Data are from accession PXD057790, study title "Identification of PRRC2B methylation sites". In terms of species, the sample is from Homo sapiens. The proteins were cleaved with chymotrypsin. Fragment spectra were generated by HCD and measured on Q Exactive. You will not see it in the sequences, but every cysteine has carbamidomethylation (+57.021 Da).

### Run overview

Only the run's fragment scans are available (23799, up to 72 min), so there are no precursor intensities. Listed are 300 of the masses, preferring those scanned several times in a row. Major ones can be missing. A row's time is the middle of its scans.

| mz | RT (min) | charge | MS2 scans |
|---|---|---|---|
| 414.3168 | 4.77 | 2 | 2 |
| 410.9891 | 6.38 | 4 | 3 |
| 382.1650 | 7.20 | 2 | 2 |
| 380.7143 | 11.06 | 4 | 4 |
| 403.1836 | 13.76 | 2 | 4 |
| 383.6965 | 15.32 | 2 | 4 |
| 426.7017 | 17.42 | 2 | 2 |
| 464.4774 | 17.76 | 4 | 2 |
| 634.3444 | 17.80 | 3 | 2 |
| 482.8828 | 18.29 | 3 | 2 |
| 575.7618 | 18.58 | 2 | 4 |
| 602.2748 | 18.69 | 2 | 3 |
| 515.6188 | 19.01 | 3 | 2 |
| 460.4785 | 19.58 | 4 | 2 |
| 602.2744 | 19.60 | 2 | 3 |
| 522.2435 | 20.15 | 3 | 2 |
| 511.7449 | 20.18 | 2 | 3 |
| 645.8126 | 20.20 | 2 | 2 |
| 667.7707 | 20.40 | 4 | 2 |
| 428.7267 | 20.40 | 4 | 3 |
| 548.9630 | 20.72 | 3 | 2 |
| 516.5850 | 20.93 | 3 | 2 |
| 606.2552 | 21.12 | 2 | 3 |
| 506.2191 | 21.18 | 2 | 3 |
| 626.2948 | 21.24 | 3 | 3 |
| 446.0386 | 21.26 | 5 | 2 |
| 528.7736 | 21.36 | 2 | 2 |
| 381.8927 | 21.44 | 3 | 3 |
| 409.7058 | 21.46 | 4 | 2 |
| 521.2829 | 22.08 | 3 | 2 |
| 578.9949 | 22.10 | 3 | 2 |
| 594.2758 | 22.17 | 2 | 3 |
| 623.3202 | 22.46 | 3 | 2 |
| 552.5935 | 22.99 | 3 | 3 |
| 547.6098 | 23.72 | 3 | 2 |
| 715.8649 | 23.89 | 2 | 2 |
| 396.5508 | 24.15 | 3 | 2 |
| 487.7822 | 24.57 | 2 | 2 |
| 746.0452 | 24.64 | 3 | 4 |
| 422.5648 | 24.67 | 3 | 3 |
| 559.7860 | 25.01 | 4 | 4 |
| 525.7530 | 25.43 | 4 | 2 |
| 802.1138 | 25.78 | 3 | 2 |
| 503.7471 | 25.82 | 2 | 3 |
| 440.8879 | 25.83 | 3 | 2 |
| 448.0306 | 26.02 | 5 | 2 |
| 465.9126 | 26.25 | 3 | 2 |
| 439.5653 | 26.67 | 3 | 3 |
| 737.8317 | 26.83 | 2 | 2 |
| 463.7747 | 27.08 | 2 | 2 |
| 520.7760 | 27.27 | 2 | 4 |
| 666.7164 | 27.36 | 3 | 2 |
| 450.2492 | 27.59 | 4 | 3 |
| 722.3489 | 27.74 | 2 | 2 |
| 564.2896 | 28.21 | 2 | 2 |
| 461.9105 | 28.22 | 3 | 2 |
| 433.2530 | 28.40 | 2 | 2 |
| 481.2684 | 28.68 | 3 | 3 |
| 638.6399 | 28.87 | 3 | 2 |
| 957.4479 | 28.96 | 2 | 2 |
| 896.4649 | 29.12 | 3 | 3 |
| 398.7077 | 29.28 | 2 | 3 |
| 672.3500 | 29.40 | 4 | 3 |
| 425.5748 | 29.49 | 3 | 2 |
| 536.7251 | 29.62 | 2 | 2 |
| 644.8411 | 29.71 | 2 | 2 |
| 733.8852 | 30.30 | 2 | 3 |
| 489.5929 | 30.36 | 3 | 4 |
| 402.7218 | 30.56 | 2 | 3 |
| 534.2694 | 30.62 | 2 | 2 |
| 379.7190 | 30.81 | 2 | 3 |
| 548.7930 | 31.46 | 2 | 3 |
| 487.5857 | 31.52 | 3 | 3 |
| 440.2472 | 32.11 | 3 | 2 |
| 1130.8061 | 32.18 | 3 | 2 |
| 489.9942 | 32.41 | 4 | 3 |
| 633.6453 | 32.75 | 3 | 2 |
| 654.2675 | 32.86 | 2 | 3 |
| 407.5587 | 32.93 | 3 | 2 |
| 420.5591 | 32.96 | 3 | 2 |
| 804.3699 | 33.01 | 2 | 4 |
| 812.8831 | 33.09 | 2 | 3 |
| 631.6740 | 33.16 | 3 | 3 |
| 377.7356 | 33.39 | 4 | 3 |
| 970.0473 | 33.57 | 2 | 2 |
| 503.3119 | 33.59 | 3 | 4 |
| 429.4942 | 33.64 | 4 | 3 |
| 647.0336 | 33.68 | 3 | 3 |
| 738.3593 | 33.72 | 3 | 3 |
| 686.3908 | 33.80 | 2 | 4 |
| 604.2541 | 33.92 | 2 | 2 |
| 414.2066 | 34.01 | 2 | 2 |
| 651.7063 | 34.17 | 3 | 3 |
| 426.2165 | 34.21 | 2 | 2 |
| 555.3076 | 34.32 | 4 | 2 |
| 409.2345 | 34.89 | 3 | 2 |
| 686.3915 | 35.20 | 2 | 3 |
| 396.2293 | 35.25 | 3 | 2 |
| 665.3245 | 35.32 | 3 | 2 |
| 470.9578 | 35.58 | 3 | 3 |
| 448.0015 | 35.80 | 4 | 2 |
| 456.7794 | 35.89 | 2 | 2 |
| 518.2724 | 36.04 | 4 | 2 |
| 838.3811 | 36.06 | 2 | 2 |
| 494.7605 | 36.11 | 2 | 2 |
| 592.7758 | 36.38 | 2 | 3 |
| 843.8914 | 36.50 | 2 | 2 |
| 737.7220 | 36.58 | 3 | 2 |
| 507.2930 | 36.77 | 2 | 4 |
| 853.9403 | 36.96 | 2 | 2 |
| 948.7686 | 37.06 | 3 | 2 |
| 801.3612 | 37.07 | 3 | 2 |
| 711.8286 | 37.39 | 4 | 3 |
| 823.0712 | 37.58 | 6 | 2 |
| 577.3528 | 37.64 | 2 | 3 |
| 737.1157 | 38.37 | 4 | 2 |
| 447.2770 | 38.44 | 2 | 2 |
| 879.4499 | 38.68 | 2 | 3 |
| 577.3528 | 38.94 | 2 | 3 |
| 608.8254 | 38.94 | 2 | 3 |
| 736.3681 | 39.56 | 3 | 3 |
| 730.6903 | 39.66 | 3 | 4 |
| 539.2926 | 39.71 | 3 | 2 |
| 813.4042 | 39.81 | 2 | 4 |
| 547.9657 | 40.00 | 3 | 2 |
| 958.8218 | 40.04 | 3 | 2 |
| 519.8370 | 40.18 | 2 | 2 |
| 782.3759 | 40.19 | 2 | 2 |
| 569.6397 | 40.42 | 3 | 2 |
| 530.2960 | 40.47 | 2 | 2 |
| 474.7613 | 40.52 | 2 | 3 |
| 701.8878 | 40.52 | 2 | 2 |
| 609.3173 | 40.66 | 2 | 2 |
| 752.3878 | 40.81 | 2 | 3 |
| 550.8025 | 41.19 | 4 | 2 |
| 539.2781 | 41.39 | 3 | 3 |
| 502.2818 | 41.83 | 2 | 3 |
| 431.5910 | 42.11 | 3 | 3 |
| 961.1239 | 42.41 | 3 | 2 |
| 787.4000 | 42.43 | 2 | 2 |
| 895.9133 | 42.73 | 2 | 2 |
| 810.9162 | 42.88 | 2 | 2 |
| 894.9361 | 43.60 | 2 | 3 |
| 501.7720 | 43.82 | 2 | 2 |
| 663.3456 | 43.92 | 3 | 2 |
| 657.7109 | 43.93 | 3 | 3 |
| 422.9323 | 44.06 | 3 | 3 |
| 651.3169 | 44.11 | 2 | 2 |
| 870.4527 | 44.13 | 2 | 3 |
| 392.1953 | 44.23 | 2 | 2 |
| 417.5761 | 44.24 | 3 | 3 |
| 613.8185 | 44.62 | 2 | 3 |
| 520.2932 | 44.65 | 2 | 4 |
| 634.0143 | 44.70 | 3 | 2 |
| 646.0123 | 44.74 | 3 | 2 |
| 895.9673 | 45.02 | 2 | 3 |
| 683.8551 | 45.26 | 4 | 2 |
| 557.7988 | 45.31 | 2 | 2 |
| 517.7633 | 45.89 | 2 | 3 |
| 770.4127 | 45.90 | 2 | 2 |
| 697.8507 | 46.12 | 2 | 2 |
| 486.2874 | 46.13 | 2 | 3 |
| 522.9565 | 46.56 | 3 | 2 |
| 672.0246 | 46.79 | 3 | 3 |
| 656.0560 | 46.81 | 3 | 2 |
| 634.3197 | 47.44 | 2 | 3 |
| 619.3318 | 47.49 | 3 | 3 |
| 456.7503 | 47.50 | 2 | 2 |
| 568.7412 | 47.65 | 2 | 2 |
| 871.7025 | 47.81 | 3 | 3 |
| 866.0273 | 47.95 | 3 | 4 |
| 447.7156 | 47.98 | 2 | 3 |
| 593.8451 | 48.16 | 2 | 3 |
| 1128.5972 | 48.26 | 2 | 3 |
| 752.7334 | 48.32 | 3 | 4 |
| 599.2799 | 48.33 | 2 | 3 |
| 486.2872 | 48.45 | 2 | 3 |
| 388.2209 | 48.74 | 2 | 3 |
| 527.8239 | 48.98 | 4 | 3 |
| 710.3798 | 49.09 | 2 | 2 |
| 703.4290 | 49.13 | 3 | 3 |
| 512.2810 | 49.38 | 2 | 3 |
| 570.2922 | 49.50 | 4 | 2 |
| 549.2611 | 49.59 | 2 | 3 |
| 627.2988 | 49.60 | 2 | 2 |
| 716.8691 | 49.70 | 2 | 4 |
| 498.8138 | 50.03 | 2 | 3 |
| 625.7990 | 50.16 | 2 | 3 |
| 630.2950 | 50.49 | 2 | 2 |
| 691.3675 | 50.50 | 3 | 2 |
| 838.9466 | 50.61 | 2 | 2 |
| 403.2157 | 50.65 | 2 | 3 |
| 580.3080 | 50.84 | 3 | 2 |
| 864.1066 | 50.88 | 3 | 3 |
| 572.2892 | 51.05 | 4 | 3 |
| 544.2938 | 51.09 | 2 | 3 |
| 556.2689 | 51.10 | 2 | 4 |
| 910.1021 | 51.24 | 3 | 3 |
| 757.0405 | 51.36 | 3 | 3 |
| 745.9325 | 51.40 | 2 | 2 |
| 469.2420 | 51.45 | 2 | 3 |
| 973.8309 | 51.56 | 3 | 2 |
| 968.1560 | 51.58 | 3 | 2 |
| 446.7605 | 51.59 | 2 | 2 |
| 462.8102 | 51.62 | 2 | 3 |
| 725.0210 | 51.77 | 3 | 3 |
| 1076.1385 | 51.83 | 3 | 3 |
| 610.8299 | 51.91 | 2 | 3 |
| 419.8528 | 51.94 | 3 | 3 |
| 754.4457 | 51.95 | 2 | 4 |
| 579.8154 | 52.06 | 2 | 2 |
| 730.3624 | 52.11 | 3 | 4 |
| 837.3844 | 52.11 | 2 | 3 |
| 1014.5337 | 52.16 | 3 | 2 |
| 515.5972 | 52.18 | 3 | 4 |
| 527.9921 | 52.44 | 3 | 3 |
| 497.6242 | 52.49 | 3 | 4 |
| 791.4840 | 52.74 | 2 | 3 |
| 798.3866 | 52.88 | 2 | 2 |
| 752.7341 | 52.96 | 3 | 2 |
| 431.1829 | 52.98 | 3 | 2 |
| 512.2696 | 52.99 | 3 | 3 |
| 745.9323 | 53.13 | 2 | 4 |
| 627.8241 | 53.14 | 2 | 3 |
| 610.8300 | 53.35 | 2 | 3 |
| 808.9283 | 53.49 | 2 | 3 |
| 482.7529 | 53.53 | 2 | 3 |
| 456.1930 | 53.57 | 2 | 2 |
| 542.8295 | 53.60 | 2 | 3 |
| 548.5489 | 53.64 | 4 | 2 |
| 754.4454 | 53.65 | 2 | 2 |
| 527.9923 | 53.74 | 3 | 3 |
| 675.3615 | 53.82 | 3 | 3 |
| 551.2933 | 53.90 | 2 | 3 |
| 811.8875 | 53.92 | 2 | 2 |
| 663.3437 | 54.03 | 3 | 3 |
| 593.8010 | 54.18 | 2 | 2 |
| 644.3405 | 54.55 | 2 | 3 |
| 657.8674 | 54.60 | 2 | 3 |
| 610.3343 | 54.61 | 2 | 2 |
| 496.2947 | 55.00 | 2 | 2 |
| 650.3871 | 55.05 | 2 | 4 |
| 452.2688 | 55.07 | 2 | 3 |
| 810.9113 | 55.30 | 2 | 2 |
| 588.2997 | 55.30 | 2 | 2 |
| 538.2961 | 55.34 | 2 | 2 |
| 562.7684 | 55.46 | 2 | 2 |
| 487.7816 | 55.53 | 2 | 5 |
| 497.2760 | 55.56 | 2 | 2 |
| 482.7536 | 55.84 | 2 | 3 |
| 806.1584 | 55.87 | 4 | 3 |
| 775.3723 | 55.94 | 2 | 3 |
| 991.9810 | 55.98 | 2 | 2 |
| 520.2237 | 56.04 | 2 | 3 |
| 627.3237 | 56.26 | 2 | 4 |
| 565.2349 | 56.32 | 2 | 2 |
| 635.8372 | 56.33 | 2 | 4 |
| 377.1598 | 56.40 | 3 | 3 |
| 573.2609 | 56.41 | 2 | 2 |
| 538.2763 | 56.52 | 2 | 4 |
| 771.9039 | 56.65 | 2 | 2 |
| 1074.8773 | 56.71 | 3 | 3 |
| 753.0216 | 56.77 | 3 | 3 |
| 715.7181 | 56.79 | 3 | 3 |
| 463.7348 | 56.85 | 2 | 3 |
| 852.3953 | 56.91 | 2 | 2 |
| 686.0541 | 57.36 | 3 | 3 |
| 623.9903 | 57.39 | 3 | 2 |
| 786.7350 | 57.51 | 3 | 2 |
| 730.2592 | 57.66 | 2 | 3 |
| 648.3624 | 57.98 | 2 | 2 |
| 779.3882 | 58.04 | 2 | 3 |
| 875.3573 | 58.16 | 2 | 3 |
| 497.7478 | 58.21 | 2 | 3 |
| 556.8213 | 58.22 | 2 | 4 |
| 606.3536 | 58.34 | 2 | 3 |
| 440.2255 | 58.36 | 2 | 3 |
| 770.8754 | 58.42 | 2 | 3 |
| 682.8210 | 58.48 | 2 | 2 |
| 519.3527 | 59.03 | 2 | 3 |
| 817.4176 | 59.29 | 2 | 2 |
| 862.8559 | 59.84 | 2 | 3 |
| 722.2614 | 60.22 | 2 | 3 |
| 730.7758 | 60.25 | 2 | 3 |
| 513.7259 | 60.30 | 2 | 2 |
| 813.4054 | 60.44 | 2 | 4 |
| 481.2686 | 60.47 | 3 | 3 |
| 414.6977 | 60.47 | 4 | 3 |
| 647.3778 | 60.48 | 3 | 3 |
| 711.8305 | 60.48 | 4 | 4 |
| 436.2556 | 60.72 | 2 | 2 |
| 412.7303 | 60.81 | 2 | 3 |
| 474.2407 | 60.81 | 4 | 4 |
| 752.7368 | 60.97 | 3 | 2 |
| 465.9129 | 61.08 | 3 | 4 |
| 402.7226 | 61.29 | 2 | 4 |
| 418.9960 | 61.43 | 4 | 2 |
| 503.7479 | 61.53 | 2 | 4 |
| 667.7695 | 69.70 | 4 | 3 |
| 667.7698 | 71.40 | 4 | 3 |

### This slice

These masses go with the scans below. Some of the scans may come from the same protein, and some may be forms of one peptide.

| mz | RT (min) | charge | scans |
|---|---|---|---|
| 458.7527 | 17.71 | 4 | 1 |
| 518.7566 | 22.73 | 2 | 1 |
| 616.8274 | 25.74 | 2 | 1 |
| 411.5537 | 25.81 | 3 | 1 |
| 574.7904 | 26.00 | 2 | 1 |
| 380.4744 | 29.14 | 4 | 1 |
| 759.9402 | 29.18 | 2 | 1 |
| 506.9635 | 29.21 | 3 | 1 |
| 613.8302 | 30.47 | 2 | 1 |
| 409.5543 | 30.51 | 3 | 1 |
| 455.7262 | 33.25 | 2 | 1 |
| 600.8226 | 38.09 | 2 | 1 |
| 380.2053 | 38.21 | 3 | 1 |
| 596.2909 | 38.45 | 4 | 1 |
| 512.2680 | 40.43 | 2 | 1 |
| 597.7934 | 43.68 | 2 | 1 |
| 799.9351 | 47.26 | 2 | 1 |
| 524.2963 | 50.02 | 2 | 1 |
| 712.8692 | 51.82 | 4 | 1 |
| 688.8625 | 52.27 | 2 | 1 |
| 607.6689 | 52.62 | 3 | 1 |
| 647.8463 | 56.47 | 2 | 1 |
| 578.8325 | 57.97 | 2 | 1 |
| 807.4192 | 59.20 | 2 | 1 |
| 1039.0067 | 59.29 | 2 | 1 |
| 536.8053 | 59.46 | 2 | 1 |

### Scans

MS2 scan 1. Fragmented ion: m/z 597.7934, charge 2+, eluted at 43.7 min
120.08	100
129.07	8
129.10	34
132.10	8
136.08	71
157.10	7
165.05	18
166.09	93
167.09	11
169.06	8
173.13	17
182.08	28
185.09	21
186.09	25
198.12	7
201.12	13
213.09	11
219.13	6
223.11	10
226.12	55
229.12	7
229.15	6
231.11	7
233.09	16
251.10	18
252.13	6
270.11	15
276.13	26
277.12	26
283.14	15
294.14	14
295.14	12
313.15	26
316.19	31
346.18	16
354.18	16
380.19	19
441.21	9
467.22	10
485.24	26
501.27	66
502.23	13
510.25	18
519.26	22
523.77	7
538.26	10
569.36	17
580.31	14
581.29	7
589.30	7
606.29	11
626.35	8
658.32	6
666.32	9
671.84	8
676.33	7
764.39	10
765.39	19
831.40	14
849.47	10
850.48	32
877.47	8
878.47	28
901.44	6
Annotated peaks:
166.09 y1 +F
294.14 y2 +Q
519.26 y4 +PQ
606.29 y5 +S
831.40 y7 +PQ
251.10 b2 +YS
589.30 b5 +LPQ
676.33 b6 +S
901.44 b8 +PQ
276.13 y2-H2O
277.12 y2-NH3
502.23 y4-NH3
233.09 b2-H2O
346.18 b3-H2O
658.32 b6-H2O
223.11 a2
295.14 internal PQS-H2O
313.15 internal PQS
354.18 internal PQQ
441.21 internal QSPQ
538.26 internal PQSPQ
666.32 internal PQSPQQ
120.08 F immonium
136.08 Y immonium
167.09 y1 M+1
Ranked matches: {"YSLPQSPQQF": 0.95}
From: Aspartate--tRNA ligase, mitochondrial (DARS2, Q6PI48)

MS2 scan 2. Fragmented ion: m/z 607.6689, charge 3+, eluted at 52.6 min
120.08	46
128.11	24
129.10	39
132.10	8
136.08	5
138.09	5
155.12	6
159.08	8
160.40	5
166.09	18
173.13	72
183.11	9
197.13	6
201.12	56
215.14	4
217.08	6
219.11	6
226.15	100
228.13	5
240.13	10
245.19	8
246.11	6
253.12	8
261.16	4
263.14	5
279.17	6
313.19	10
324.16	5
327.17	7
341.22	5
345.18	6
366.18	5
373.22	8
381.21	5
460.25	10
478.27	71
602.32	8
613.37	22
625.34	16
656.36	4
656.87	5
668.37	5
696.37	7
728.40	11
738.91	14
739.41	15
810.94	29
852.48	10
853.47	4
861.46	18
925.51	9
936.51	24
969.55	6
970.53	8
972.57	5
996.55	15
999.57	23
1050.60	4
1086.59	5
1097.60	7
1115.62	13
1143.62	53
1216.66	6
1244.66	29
Annotated peaks:
166.09 y1 +F
253.12 y2 +S
381.21 y3 +K
478.27 y4 +P
625.34 y5 +F
696.37 y6 +A
810.94 y15++
861.46 y16++ +T
201.12 b2 +VT
345.18 b4 +GS
460.25 y4-H2O
183.11 b2-H2O
240.13 b3-H2O
327.17 b4-H2O
173.13 a2
159.08 internal TG
219.11 internal AF
226.15 internal PK
246.11 internal TGS
313.19 internal PKS
373.22 internal FPK
668.37 internal PSIRDV
120.08 F immonium
Ranked matches: {"VTGSPSIRDVIAFPKSF": 0.99}
From: Aspartate--tRNA ligase, mitochondrial (DARS2, Q6PI48)

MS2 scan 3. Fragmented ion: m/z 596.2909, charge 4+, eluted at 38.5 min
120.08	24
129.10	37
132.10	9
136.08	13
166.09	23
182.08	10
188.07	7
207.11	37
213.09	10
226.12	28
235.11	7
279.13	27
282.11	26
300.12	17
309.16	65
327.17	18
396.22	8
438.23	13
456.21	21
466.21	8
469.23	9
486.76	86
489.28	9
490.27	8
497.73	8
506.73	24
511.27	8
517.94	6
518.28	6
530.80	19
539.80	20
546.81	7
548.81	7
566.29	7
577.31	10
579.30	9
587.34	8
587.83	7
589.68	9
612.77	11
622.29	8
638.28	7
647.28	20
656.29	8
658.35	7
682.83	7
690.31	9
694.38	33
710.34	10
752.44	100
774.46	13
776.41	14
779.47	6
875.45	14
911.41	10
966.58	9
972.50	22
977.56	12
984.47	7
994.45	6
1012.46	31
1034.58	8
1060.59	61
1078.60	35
Annotated peaks:
182.08 y1 +Y
279.13 y2 +P
875.45 y7
438.23 y7++
972.50 y8 +P
486.76 y8++
466.21 b4
579.30 b5 +L
710.34 b6 +M
911.41 b8 +SN
456.21 b8++
1012.46 b9 +T
506.73 b9++
612.77 b11++ +PD
656.29 b12++ +S
994.45 b9-H2O
497.73 b9-H2O++
647.28 b12-H2O++
984.47 a9
282.11 internal PDS-H2O
300.12 internal PDS
469.23 internal PEEL
694.38 internal PPEELK
136.08 Y immonium
Ranked matches: {"RGHDLMSNTPDSVPPEELKPY": 0.99}
From: Aspartate--tRNA ligase, mitochondrial (DARS2, Q6PI48)

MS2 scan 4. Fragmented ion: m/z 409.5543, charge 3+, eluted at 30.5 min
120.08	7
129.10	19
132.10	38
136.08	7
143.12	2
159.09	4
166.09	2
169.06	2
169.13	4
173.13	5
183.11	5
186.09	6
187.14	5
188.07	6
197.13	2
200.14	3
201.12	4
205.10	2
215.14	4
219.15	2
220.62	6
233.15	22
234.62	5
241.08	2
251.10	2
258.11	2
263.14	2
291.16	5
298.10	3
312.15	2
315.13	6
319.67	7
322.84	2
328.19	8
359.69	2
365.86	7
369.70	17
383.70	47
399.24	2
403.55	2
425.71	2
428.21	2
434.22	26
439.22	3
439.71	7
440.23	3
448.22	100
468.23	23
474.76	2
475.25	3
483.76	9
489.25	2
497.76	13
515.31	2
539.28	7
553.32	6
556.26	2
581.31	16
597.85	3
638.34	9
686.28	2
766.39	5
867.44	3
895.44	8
Annotated peaks:
132.10 y1 +L
233.15 y2 +T
468.23 b4
234.62 b4++
581.31 b5 +L
291.16 b5++
638.34 b6 +G
319.67 b6++
766.39 b7 +Q
383.70 b7++
895.44 b8 +E
448.22 b8++
497.76 b9++ +V
215.14 y2-H2O
439.22 b8-H2O++
439.71 b8-NH3++
489.25 b9-NH3++
539.28 b10-H2O++
553.32 a5
867.44 a8
403.55 p-H2O+++
173.13 internal VT-CO
183.11 internal VT-H2O
186.09 internal GQ
201.12 internal VT
258.11 internal QE
315.13 internal GQE
428.21 internal LGQE
Ranked matches: {"RSSHLGQEVTL": 0.99}
From: Aspartate--tRNA ligase, mitochondrial (DARS2, Q6PI48)

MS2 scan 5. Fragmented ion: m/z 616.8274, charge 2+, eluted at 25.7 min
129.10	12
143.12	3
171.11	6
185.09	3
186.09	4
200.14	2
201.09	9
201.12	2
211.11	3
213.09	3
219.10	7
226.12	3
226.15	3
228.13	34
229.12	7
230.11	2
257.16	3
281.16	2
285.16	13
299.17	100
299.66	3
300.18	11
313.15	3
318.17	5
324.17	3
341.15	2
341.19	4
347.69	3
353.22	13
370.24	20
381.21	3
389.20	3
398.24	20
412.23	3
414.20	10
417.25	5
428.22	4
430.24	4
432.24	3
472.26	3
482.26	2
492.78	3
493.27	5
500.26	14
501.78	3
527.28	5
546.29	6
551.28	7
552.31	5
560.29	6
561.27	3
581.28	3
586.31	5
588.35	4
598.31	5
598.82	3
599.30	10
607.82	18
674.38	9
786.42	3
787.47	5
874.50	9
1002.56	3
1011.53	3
Annotated peaks:
417.25 y3 +ERL
546.29 y4 +E
674.38 y5 +K
787.47 y6 +L
874.50 y7 +S
1002.56 y8 +Q
501.78 y8++
552.31 y9++ +T
551.28 b9++
492.78 y8-H2O++
493.27 y8-NH3++
213.09 b2-H2O
341.15 b3-H2O
607.82 p-H2O++
Ranked matches: {"ETQSLKEERL": 0.99}
From: Mitochondrial proton/calcium exchanger protein (LETM1, O95202)

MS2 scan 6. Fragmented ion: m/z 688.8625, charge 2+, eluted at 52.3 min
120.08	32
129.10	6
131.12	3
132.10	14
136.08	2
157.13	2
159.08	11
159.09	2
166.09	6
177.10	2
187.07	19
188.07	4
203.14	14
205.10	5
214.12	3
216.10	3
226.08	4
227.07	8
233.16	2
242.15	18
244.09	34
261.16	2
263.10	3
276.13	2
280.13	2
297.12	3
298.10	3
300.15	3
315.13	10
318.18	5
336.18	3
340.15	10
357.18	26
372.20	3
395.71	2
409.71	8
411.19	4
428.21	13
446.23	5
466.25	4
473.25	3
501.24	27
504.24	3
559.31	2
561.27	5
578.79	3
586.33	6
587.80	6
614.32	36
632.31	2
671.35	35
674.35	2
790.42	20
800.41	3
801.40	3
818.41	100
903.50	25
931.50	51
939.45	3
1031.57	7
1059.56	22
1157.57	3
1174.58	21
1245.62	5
Annotated peaks:
132.10 y1 +L
203.14 y2 +A
446.23 y4 +QD
559.31 y5 +L
372.20 b3 +RNT
501.24 b4 +E
614.32 b5 +I
671.35 b6 +G
336.18 b6++
818.41 b7 +F
409.71 b7++
931.50 b8 +L
466.25 b8++
1059.56 b9 +Q
1174.58 b10 +D
587.80 b10++
1245.62 b11 +A
300.15 y3-H2O
428.21 y4-H2O
800.41 b7-H2O
578.79 b10-H2O++
473.25 a4
586.33 a5
790.42 a7
903.50 a8
1031.57 a9
159.08 internal DA-CO
177.10 internal GF-CO
187.07 internal DA
205.10 internal GF
216.10 internal NT
233.16 internal FL-CO
242.15 internal LQ
244.09 internal QD
261.16 internal FL
315.13 internal QDA
318.18 internal IGF
357.18 internal LQD
504.24 internal FLQD
120.08 F immonium
Ranked matches: {"RNTEIGFLQDAL": 0.99}
From: Aspartate--tRNA ligase, mitochondrial (DARS2, Q6PI48)

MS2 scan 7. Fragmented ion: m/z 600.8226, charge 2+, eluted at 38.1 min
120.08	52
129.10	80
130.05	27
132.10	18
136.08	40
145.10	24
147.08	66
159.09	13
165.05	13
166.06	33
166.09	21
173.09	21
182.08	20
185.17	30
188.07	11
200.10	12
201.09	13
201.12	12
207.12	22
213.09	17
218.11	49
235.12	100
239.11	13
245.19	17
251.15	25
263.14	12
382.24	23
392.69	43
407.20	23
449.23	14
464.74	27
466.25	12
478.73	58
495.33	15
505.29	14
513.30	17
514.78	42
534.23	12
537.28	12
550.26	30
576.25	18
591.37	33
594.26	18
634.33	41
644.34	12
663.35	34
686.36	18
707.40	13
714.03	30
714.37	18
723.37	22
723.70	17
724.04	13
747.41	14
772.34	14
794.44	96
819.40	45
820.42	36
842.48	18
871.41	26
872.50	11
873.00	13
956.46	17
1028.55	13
Annotated peaks:
132.10 y1 +L
245.19 y2 +L
382.24 y3 +H
495.33 y4 +I
794.44 y7 +PSD
466.25 y8++ +H
1028.55 y9 +P
514.78 y9++
173.09 b2 +TA
407.20 b4 +PH
819.40 b8
956.46 b9 +H
478.73 b9++
145.10 a2
534.23 internal PHPSD
550.26 internal PSDIH
663.35 internal PSDIHL
Ranked matches: {"TAPHPSDIHLL": 0.99}
From: Aspartate--tRNA ligase, mitochondrial (DARS2, Q6PI48)

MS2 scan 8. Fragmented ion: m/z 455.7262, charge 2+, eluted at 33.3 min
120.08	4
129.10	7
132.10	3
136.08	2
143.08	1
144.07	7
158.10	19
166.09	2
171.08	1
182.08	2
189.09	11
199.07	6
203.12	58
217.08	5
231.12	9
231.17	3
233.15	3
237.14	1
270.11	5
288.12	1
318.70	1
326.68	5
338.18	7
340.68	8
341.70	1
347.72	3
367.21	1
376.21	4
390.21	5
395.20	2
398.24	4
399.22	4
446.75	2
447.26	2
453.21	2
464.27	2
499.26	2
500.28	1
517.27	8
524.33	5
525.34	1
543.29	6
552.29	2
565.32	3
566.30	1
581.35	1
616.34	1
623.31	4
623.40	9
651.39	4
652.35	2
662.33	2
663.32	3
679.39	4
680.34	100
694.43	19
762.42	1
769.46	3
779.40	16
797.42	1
Annotated peaks:
182.08 y1 +Y
338.18 y2 +R
453.21 y3 +D
566.30 y4 +L
623.31 y5 +G
680.34 y6 +G
779.40 y7 +V
390.21 y7++
231.12 b2 +MV
662.33 y6-H2O
663.32 y6-NH3
203.12 a2
136.08 Y immonium
Ranked matches: {"MVGGLDRY": 0.99}
From: Aspartate--tRNA ligase, mitochondrial (DARS2, Q6PI48)

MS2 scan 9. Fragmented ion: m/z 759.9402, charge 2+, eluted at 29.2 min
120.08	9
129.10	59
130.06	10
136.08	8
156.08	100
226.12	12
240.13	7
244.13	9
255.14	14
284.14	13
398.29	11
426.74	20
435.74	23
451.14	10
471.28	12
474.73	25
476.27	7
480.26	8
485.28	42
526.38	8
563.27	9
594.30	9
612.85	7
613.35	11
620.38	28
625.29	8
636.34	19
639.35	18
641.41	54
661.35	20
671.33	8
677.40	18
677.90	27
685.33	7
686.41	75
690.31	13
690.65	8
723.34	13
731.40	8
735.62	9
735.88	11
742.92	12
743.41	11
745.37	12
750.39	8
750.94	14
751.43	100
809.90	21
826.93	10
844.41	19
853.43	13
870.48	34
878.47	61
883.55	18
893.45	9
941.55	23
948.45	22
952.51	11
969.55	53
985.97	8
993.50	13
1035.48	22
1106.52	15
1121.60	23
Annotated peaks:
636.34 y5
878.47 y7 +IE
993.50 y8 +D
1121.60 y9 +K
639.35 y10++ +R
398.29 b3 +LKR
526.38 b4 +K
641.41 b5 +D
883.55 b7 +IE
620.38 b10++ +SIR
677.40 b11++ +N
750.94 p-H2O++
751.43 p-NH3++
120.08 F immonium
677.90 b11++ M+1
Ranked matches: {"LKRKDIESIRNF": 0.99}
From: Aspartate--tRNA ligase, mitochondrial (DARS2, Q6PI48)

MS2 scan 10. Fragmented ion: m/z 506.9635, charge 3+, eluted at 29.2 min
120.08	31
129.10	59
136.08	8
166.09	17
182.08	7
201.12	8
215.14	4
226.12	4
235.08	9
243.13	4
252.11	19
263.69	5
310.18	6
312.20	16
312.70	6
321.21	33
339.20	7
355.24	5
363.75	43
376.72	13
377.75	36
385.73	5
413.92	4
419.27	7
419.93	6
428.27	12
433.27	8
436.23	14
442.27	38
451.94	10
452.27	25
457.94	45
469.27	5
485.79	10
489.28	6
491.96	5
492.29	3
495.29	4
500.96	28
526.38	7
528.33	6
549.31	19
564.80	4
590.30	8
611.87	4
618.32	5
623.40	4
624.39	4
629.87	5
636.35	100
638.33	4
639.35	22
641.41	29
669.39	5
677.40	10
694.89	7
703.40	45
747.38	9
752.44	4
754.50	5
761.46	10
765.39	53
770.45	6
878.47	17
Same neutral mass as scan 9, in a different charge state and at about the same time. The peaks in common include that scan's b4, b5, b11++, y5, y7 and y10++.
Annotated peaks:
166.09 y1 +F
436.23 y3 +RN
549.31 y4 +I
636.35 y5 +S
765.39 y6 +E
878.47 y7 +I
639.35 y10++ +RKD
703.40 y11++ +K
469.27 y11+++
526.38 b4
263.69 b4++
641.41 b5 +D
321.21 b5++
377.75 b6++ +I
442.27 b7++ +E
485.79 b8++ +S
677.40 b11++ +IRN
747.38 y6-H2O
694.89 y11-NH3++
623.40 b5-H2O
312.20 b5-H2O++
433.27 b7-H2O++
611.87 b10-NH3++
500.96 p-H2O+++
201.12 internal SI
215.14 internal IE-CO
243.13 internal IE
528.33 internal KRKD
120.08 F immonium
Ranked matches: {"LKRKDIESIRNF": 0.99}
From: Aspartate--tRNA ligase, mitochondrial (DARS2, Q6PI48)

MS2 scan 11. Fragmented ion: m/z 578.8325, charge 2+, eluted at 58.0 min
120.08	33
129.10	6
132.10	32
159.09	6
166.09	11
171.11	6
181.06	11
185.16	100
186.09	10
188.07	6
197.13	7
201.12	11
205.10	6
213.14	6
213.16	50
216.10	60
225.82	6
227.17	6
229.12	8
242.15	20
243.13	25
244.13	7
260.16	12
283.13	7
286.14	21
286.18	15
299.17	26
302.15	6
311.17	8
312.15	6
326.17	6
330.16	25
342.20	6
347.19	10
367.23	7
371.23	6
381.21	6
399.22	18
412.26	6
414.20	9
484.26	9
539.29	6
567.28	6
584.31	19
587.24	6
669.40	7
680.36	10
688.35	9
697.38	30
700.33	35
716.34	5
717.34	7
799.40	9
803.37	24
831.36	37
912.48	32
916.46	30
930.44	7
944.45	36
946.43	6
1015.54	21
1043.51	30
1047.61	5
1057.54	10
Annotated peaks:
132.10 y1 +L
260.16 y2 +Q
347.19 y3 +S
171.11 b2 +IG
299.17 b3 +Q
412.26 b4 +I
584.31 b6 +DG
697.38 b7 +L
242.15 y2-H2O
243.13 y2-NH3
330.16 y3-NH3
567.28 b6-NH3
680.36 b7-NH3
669.40 a7
286.14 internal IDG
371.23 internal GLIS
399.22 internal IDGL
414.20 internal GQID
Ranked matches: {"IGQIDGLISQL": 0.99}
From: Mitochondrial proton/calcium exchanger protein (LETM1, O95202)

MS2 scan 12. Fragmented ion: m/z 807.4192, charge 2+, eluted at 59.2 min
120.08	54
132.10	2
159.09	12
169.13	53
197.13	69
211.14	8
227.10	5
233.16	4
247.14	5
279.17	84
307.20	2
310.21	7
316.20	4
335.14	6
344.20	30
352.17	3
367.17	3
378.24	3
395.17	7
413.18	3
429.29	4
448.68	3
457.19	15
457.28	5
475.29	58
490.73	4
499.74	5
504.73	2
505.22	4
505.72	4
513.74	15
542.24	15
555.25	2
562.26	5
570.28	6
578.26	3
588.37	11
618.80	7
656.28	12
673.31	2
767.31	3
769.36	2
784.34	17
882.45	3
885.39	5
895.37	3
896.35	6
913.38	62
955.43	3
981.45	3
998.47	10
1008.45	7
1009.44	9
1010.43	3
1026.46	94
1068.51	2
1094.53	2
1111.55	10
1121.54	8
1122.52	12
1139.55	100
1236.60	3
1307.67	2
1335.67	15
Annotated peaks:
132.10 y1 +L
279.17 y2 +F
378.24 y3 +V
475.29 y4 +P
588.37 y5 +L
395.17 b4
542.24 b5 +F
656.28 b6 +N
784.34 b7 +Q
913.38 b8 +E
457.19 b8++
1026.46 b9 +I
513.74 b9++
1139.55 b10 +L
570.28 b10++
1236.60 b11 +P
618.80 b11++
1335.67 b12 +V
457.28 y4-H2O
767.31 b7-NH3
895.37 b8-H2O
896.35 b8-NH3
448.68 b8-NH3++
1008.45 b9-H2O
1009.44 b9-NH3
504.73 b9-H2O++
505.22 b9-NH3++
1121.54 b10-H2O
1122.52 b10-NH3
367.17 a4
885.39 a8
998.47 a9
1111.55 a10
1307.67 a12
169.13 internal PV-CO
197.13 internal PV
211.14 internal LP
247.14 internal VF
310.21 internal LPV
344.20 internal PVF
120.08 F immonium
Ranked matches: {"AADHFNQEILPVFL": 0.99}
From: Aspartate--tRNA ligase, mitochondrial (DARS2, Q6PI48)

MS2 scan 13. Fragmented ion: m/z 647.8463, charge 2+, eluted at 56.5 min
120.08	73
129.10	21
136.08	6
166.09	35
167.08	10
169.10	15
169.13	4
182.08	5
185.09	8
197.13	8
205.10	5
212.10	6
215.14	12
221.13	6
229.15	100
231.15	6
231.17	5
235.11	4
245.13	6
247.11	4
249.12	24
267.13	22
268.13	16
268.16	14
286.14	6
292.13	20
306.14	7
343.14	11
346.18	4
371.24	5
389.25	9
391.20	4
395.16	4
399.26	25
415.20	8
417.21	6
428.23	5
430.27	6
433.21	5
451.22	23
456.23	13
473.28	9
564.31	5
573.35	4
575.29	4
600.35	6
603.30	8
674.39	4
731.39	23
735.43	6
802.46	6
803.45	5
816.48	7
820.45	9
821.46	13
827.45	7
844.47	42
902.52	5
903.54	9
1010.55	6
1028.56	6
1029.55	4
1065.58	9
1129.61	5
Annotated peaks:
166.09 y1 +F
267.13 y2 +T
451.22 y4 +PS
564.31 y5 +L
389.25 b3 +KLF
600.35 b5 +PN
731.39 b6 +M
844.47 b7 +L
1028.56 b9 +PS
1129.61 b10 +T
249.12 y2-H2O
433.21 y4-H2O
371.24 b3-H2O
827.45 b7-NH3
1010.55 b9-H2O
816.48 a7
268.13 internal PST-H2O
286.14 internal PST
343.14 internal PNM
456.23 internal PNML
120.08 F immonium
Ranked matches: {"KLFPNMLPSTF": 0.99}
From: Mitochondrial proton/calcium exchanger protein (LETM1, O95202)

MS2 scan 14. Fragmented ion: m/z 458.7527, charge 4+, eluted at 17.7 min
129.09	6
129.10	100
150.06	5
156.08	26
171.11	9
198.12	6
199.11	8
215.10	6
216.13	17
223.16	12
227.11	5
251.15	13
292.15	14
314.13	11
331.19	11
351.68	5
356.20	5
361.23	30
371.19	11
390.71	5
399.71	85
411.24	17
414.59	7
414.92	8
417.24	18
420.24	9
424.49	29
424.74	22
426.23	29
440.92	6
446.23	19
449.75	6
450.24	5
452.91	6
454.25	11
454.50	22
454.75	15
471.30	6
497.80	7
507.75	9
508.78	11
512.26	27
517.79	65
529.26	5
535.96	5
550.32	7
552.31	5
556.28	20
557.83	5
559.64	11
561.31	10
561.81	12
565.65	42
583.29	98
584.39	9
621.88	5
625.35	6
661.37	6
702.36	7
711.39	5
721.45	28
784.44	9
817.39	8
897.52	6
Annotated peaks:
156.08 y1 +H
227.11 y2 +A
512.26 y4 +ER
583.29 y5 +A
292.15 y5++
711.39 y6 +K
356.20 y6++
399.71 y7++ +S
507.75 y9++ +TD
556.28 y10++ +P
371.19 y10+++
565.65 y15+++
424.49 y15++++
251.15 b2 +HI
721.45 b6
361.23 b6++
517.79 b9++ +PTD
561.31 b10++ +S
625.35 b11++ +K
417.24 b11+++
440.92 b12+++ +A
535.96 b14+++ +ER
559.64 b15+++ +A
390.71 y7-H2O++
508.78 b9-H2O++
552.31 b10-H2O++
223.16 a2
454.25 p-H2O++++
454.50 p-NH3++++
171.11 internal PT-CO
198.12 internal SK-H2O
199.11 internal PT
216.13 internal SK
314.13 internal PTD
471.30 internal RVSK
529.26 internal PTDSK
424.74 y15++++ M+1
454.75 p-NH3++++ M+1
561.81 b10++ M+1
Ranked matches: {"HIRVSKPTDSKAERAH": 0.99}
From: Aspartate--tRNA ligase, mitochondrial (DARS2, Q6PI48)

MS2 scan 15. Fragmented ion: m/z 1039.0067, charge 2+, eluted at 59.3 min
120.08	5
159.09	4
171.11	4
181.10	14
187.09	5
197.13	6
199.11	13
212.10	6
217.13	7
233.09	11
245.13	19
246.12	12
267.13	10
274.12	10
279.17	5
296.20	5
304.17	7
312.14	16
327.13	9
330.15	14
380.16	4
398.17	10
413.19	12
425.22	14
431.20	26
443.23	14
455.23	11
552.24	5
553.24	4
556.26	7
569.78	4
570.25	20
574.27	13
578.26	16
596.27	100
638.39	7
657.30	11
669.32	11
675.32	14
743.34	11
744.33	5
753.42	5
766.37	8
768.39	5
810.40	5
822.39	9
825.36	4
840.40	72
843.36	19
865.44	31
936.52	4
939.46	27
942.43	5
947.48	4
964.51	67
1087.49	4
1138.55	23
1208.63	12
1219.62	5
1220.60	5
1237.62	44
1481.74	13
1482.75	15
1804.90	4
Annotated peaks:
267.13 y2 +TF
398.17 y3 +M
596.27 y5 +PT
743.34 y6 +F
840.40 y7 +P
939.46 y8 +V
274.12 b2 +SW
843.36 b7
1138.55 b10 +PVV
569.78 b10++
1237.62 b11 +V
1481.74 b13 +PF
380.16 y3-H2O
578.26 y5-H2O
822.39 y7-H2O
825.36 b7-H2O
1219.62 b11-H2O
1220.60 b11-NH3
246.12 a2
171.11 internal PT-CO
181.10 internal PT-H2O
197.13 internal PV
199.11 internal PT
212.10 internal PN
217.13 internal PF-CO
233.09 internal TM
245.13 internal PF
296.20 internal PVV
312.14 internal PTM-H2O
327.13 internal PND
330.15 internal PTM
431.20 internal PTMT
443.23 internal PFPT
455.23 internal PNDK
570.25 internal PNDKD
574.27 internal PFPTM
675.32 internal PFPTMT
120.08 F immonium
159.09 W immonium
1482.75 b13 M+1
Ranked matches: {"SWPNDKDPVVVPFPTMTF": 0.90}
From: Aspartate--tRNA ligase, mitochondrial (DARS2, Q6PI48)

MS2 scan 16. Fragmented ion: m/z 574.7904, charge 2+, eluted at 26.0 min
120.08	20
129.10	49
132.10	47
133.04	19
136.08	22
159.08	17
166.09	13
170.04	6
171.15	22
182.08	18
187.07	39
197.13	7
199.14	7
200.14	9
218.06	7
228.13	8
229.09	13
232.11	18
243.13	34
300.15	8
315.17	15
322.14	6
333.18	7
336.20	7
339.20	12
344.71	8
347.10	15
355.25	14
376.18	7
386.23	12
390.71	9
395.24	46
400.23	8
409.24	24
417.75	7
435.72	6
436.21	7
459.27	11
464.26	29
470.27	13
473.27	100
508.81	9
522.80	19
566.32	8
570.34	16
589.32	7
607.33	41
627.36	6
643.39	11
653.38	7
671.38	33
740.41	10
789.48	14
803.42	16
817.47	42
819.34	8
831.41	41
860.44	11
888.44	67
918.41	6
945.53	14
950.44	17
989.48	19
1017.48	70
Annotated peaks:
132.10 y1 +L
950.44 y8
199.14 b2 +VV
355.25 b3 +R
570.34 b5 +TN
671.38 b6 +T
336.20 b6++
831.41 b7 +C
888.44 b8 +G
1017.48 b9 +E
243.13 y2-H2O
300.15 y3-H2O
653.38 b6-H2O
435.72 b8-H2O++
436.21 b8-NH3++
171.15 a2
643.39 a6
803.42 a7
860.44 a8
989.48 a9
347.10 internal CGE
133.04 C(cam) immonium
Ranked matches: {"VVRTNTCGEL": 0.98}
From: Aspartate--tRNA ligase, mitochondrial (DARS2, Q6PI48)

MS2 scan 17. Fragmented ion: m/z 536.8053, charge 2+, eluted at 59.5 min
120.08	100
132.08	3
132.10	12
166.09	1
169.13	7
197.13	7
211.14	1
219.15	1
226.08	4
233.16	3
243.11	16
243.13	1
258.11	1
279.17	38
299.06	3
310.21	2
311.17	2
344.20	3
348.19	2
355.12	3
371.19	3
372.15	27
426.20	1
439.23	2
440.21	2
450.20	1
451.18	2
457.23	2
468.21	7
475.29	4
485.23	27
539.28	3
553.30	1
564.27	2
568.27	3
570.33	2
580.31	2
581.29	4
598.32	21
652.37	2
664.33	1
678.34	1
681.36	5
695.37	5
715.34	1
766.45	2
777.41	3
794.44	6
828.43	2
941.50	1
Against scan 12, the neutral mass is about 541.23 Da lighter. Recurring here: that scan's y1, y2 and y4. Moved by the same mass: scan 12's b7 to 243.11 (b2 here), b8 to 372.15 (b3 here), b9 to 485.23 (b4 here), b10 to 598.32 (b5 here), b11 to 695.37 (b6 here).
Annotated peaks:
132.10 y1 +L
279.17 y2 +F
475.29 y4 +PV
243.11 b2 +NQ
372.15 b3 +E
485.23 b4 +I
598.32 b5 +L
695.37 b6 +P
794.44 b7 +V
941.50 b8 +F
226.08 b2-NH3
355.12 b3-NH3
468.21 b4-NH3
580.31 b5-H2O
581.29 b5-NH3
678.34 b6-NH3
777.41 b7-NH3
570.33 a5
766.45 a7
169.13 internal PV-CO
197.13 internal PV
211.14 internal LP
243.13 internal EI
258.11 internal QE
310.21 internal LPV
344.20 internal PVF
371.19 internal QEI
120.08 F immonium
Ranked matches: {"NQEILPVFL": 0.99}
From: Aspartate--tRNA ligase, mitochondrial (DARS2, Q6PI48)

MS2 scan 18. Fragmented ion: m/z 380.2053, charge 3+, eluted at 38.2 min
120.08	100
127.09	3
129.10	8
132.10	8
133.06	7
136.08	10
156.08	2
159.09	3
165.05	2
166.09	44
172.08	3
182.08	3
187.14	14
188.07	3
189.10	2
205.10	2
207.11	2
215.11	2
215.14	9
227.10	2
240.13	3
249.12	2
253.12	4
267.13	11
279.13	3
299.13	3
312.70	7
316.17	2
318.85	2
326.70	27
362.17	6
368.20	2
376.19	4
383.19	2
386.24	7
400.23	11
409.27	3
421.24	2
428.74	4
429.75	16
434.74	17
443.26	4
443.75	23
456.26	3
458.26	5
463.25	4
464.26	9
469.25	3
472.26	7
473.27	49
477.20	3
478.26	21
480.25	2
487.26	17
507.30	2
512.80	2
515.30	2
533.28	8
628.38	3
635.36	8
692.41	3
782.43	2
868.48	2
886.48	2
Annotated peaks:
166.09 y1 +F
253.12 y2 +S
326.70 b5++
400.23 b6++ +F
886.48 b7 +S
443.75 b7++
487.26 b8++ +S
409.27 b3-NH3
635.36 b5-NH3
782.43 b6-NH3
868.48 b7-H2O
434.74 b7-H2O++
478.26 b8-H2O++
227.10 internal PE
120.08 F immonium
Ranked matches: {"RRIPEFSSF": 0.99}
From: Aspartate--tRNA ligase, mitochondrial (DARS2, Q6PI48)

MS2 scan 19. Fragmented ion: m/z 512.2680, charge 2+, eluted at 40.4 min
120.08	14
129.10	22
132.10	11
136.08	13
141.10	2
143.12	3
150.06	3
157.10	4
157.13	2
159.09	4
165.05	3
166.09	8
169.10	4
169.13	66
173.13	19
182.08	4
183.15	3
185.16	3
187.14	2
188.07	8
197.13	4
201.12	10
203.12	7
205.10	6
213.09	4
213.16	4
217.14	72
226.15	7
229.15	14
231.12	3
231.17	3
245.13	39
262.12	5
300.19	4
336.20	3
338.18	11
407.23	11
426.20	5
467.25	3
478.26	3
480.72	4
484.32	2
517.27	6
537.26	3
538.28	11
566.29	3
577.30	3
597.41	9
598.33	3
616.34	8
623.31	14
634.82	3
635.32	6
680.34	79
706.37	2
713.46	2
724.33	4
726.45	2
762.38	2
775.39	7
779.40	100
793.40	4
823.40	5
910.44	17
Relative to scan 8, the neutral mass is about 113.08 Da heavier. Shared peaks include scan 8's y1, y2, y4, y5, y6 and y7.
Annotated peaks:
182.08 y1 +Y
338.18 y2 +R
566.29 y4 +LD
623.31 y5 +G
680.34 y6 +G
779.40 y7 +V
910.44 y8 +M
245.13 b2 +LM
762.38 y7-NH3
217.14 a2
129.10 internal VG-CO
157.10 internal VG
203.12 internal MV-CO
231.12 internal MV
136.08 Y immonium
Ranked matches: {"LMVGGLDRY": 0.99}
From: Aspartate--tRNA ligase, mitochondrial (DARS2, Q6PI48)

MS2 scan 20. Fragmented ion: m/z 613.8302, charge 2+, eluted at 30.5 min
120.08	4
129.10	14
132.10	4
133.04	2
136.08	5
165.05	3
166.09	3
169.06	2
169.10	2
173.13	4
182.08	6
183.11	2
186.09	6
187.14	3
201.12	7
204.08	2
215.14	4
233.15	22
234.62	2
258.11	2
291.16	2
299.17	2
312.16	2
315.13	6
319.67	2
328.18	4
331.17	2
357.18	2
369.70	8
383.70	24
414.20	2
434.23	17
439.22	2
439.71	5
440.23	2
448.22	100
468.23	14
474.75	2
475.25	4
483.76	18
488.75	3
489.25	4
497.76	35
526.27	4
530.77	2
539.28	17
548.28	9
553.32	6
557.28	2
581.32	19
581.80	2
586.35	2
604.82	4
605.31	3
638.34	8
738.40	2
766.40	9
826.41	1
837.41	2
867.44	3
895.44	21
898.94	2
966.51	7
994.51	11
Same neutral mass as scan 4, in a different charge state and at about the same time. Shared peaks include that scan's b6++, b7, b7++, b8, b8++, b9++, y1 and y2.
Annotated peaks:
132.10 y1 +L
233.15 y2 +T
331.17 b3 +RSS
468.23 b4 +H
581.32 b5 +L
291.16 b5++
638.34 b6 +G
319.67 b6++
766.40 b7 +Q
383.70 b7++
895.44 b8 +E
448.22 b8++
994.51 b9 +V
497.76 b9++
548.28 b10++ +T
215.14 y2-H2O
440.23 y8-NH3++
439.22 b8-H2O++
439.71 b8-NH3++
488.75 b9-H2O++
489.25 b9-NH3++
539.28 b10-H2O++
553.32 a5
738.40 a7
867.44 a8
966.51 a9
604.82 p-H2O++
605.31 p-NH3++
173.13 internal VT-CO
183.11 internal VT-H2O
186.09 internal GQ
201.12 internal VT
258.11 internal QE
299.17 internal LGQ
315.13 internal GQE
357.18 internal QEV
414.20 internal GQEV
Ranked matches: {"RSSHLGQEVTL": 0.99}
From: Aspartate--tRNA ligase, mitochondrial (DARS2, Q6PI48)

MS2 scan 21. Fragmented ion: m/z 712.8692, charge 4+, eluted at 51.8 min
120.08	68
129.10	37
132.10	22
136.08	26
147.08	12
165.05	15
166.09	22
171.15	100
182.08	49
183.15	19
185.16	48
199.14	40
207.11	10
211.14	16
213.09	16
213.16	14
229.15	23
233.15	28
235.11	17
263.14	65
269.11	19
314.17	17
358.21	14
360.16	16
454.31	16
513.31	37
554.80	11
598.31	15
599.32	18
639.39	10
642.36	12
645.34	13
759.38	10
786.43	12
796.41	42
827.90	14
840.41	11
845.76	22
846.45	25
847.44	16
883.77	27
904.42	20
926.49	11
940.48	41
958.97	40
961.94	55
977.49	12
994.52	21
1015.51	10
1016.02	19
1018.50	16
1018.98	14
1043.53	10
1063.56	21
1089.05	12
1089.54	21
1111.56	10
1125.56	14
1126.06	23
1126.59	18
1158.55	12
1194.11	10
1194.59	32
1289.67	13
Annotated peaks:
166.09 y1 +F
263.14 y2 +P
958.97 y16++
1015.51 y17++ +L
1089.05 y18++ +F
1194.11 y20++ +PL
796.41 y20+++
883.77 y22+++ +DF
199.14 b2 +VV
314.17 b3 +D
171.15 a2
358.21 internal FPL
360.16 internal DFP
120.08 F immonium
1016.02 y17++ M+1
Ranked matches: {"VVDFPLFLPKEENPRELESAHHPF isolated at M+1": 0.90}
From: Aspartate--tRNA ligase, mitochondrial (DARS2, Q6PI48)

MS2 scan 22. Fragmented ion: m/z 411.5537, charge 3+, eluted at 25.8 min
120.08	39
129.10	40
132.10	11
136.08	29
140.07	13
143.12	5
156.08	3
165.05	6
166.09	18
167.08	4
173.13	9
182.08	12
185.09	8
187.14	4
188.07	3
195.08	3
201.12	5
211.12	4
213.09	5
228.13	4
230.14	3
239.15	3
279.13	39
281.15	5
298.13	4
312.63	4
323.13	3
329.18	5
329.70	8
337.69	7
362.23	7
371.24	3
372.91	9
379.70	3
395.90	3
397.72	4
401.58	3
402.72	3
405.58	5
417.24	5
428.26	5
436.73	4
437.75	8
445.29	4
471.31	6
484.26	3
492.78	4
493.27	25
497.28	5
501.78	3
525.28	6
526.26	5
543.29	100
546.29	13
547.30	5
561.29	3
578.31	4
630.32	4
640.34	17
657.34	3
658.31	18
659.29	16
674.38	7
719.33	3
The same neutral mass as scan 5, in a different charge state and at about the same time. Recurring here: scan 5's y3, y4, y5 and y8++.
Annotated peaks:
132.10 y1 +L
417.24 y3 +ER
546.29 y4 +E
674.38 y5 +K
337.69 y5++
437.75 y7++ +SL
501.78 y8++ +Q
329.18 y5-NH3++
492.78 y8-H2O++
493.27 y8-NH3++
213.09 b2-H2O
Ranked matches: {"ETQSLKEERL": 0.99}
From: Mitochondrial proton/calcium exchanger protein (LETM1, O95202)

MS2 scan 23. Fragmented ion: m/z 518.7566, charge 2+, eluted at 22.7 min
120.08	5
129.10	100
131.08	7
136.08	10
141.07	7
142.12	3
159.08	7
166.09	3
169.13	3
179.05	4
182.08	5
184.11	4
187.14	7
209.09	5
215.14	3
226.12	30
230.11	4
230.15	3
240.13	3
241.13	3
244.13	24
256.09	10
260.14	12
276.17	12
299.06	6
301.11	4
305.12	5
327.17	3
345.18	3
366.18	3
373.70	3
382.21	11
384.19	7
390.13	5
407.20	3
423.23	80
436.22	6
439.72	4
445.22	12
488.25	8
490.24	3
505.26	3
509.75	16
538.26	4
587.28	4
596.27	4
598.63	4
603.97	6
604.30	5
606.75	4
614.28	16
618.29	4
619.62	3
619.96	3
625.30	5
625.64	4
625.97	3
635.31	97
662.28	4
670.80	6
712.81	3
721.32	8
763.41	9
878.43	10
Annotated peaks:
166.09 y1 +F
423.23 y3 +TR
538.26 y4 +D
635.31 y5 +P
763.41 y6 +K
382.21 y6++
878.43 y7 +D
439.72 y7++
490.24 y8++ +T
159.08 b2 +GT
614.28 b6
436.22 b8++ +TR
618.29 y5-NH3
373.70 y6-NH3++
141.07 b2-H2O
256.09 b3-H2O
384.19 b4-H2O
596.27 b6-H2O
131.08 a2
509.75 p-H2O++
244.13 internal DK
327.17 internal TDK-H2O
345.18 internal TDK
120.08 F immonium
Ranked matches: {"GTDKPDTRF": 0.99}
From: Aspartate--tRNA ligase, mitochondrial (DARS2, Q6PI48)

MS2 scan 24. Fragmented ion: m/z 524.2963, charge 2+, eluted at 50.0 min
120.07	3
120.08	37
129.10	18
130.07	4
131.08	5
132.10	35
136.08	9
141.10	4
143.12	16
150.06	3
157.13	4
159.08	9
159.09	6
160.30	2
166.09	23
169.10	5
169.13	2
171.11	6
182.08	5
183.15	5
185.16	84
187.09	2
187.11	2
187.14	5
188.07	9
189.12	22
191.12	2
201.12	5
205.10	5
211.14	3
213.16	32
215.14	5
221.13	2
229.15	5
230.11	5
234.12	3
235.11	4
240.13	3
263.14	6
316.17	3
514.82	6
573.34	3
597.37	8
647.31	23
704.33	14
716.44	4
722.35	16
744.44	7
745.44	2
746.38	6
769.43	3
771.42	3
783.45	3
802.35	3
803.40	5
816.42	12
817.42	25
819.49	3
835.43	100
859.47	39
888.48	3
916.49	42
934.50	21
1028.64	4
Annotated peaks:
132.10 y1 +L
189.12 y2 +G
722.35 y6
835.43 y7 +L
934.50 y8 +V
213.16 b2 +LV
597.37 b5 +LRD
744.44 b6 +F
859.47 b7 +D
916.49 b8 +G
171.11 y2-H2O
704.33 y6-H2O
817.42 y7-H2O
185.16 a2
716.44 a6
120.08 F immonium
Ranked matches: {"LVLRDFDGL": 0.99}
From: Aspartate--tRNA ligase, mitochondrial (DARS2, Q6PI48)

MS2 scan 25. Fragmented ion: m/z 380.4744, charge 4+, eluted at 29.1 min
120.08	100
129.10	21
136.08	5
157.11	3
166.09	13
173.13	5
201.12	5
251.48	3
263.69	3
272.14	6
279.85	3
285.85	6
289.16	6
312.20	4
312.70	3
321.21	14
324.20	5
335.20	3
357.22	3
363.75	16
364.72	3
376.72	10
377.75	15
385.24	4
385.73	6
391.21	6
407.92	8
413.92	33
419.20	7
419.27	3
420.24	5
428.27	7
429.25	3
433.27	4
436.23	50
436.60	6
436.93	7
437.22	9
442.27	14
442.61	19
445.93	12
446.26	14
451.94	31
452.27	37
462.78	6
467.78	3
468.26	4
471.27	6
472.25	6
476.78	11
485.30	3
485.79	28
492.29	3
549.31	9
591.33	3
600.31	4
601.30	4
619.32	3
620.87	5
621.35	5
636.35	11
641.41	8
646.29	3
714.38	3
The same neutral mass as scan 10, in a different charge state and at about the same time. The peaks in common include that scan's b5++, b6++, b7++, b8++, y1, y3, y4 and y5.
Annotated peaks:
166.09 y1 +F
436.23 y3 +RN
549.31 y4 +I
636.35 y5 +S
263.69 b4++
641.41 b5 +D
321.21 b5++
377.75 b6++ +I
442.27 b7++ +E
485.79 b8++ +S
324.20 b8+++
413.92 b10+++ +IR
451.94 b11+++ +N
419.20 y3-NH3
619.32 y5-NH3
312.20 b5-H2O++
312.70 b5-NH3++
433.27 b7-H2O++
476.78 b8-H2O++
173.13 internal SI-CO
201.12 internal SI
357.22 internal SIR
471.27 internal SIRN
120.08 F immonium
452.27 b11+++ M+1
Ranked matches: {"LKRKDIESIRNF": 0.99}
From: Aspartate--tRNA ligase, mitochondrial (DARS2, Q6PI48)

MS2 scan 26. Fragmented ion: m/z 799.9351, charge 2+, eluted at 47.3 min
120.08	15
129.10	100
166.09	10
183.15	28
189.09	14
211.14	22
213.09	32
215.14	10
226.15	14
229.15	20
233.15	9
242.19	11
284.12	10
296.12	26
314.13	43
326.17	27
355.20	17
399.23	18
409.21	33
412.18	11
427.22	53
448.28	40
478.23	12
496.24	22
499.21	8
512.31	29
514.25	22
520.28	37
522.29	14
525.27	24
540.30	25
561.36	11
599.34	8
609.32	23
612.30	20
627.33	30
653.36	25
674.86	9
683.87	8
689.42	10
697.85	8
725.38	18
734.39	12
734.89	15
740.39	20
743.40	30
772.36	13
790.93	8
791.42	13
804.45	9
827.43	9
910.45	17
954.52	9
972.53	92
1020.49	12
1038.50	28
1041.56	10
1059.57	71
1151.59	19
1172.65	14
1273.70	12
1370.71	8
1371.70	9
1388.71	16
Annotated peaks:
233.15 y2 +TL
448.28 y4 +KS
561.36 y5 +L
689.42 y6 +Q
804.45 y7 +D
972.53 y9 +PA
1059.57 y10 +S
1172.65 y11 +L
1273.70 y12 +T
1388.71 y13 +D
743.40 y14++ +P
211.14 b2 +LP
326.17 b3 +D
427.22 b4 +T
540.30 b5 +L
627.33 b6 +S
910.45 b9 +PAD
1038.50 b10 +Q
1151.59 b11 +L
683.87 b13++ +KS
734.39 b14++ +T
215.14 y2-H2O
954.52 y9-H2O
1041.56 y10-H2O
1370.71 y13-H2O
1371.70 y13-NH3
409.21 b4-H2O
522.29 b5-H2O
609.32 b6-H2O
1020.49 b10-H2O
674.86 b13-H2O++
725.38 b14-H2O++
183.15 a2
399.23 a4
512.31 a5
599.34 a6
790.93 p-H2O++
791.42 p-NH3++
189.09 internal ST
213.09 internal PD
242.19 internal LK
284.12 internal PAD
296.12 internal PDT-H2O
314.13 internal PDT
412.18 internal PADQ
514.25 internal PDTLS
525.27 internal PADQL
653.36 internal PADQLK
734.89 b14++ M+1
Ranked matches: {"LPDTLSPADQLKSTL": 0.99}
From: Mitochondrial proton/calcium exchanger protein (LETM1, O95202)

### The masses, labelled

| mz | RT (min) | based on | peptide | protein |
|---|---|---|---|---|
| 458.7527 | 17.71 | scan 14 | HIRVSKPTDSKAERAH | DARS2 |
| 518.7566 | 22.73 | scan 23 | GTDKPDTRF | DARS2 |
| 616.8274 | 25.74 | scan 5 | ETQSLKEERL | LETM1 |
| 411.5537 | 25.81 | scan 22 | ETQSLKEERL | LETM1 |
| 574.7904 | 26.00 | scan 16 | VVRTNTCGEL | DARS2 |
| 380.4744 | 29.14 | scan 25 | LKRKDIESIRNF | DARS2 |
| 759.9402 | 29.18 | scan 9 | LKRKDIESIRNF | DARS2 |
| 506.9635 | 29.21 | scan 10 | LKRKDIESIRNF | DARS2 |
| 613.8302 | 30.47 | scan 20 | RSSHLGQEVTL | DARS2 |
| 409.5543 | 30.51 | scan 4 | RSSHLGQEVTL | DARS2 |
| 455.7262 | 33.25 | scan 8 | MVGGLDRY | DARS2 |
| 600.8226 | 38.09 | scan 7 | TAPHPSDIHLL | DARS2 |
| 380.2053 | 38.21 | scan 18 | RRIPEFSSF | DARS2 |
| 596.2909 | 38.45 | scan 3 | RGHDLMSNTPDSVPPEELKPY | DARS2 |
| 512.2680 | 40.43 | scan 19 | LMVGGLDRY | DARS2 |
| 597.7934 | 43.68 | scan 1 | YSLPQSPQQF | DARS2 |
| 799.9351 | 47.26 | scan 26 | LPDTLSPADQLKSTL | LETM1 |
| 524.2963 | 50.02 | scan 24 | LVLRDFDGL | DARS2 |
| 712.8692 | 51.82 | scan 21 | VVDFPLFLPKEENPRELESAHHPF isolated at M+1 | DARS2 |
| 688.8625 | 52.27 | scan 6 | RNTEIGFLQDAL | DARS2 |
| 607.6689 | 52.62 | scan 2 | VTGSPSIRDVIAFPKSF | DARS2 |
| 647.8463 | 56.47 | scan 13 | KLFPNMLPSTF | LETM1 |
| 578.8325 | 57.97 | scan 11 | IGQIDGLISQL | LETM1 |
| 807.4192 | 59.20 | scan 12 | AADHFNQEILPVFL | DARS2 |
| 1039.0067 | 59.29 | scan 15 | SWPNDKDPVVVPFPTMTF | DARS2 |
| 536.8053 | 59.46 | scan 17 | NQEILPVFL | DARS2 |

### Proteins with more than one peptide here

- Scans 1, 2, 3, 4, 6, 7, 8, 9, 10, 12, 14, 15, 16, 17, 18, 19, 20, 21, 23, 24 and 25: 18 peptides of Aspartate--tRNA ligase, mitochondrial (DARS2, Q6PI48). These scans cover residues 39-68, 81-89, 237-246, 250-258, 304-321, 329-337, 349-360, 379-404, 481-515 and 592-645 of its 645 residues.
- Scans 5, 11, 13, 22 and 26: 4 peptides of Mitochondrial proton/calcium exchanger protein (LETM1, O95202). These scans cover residues 230-250, 423-437 and 616-626 of its 739 residues.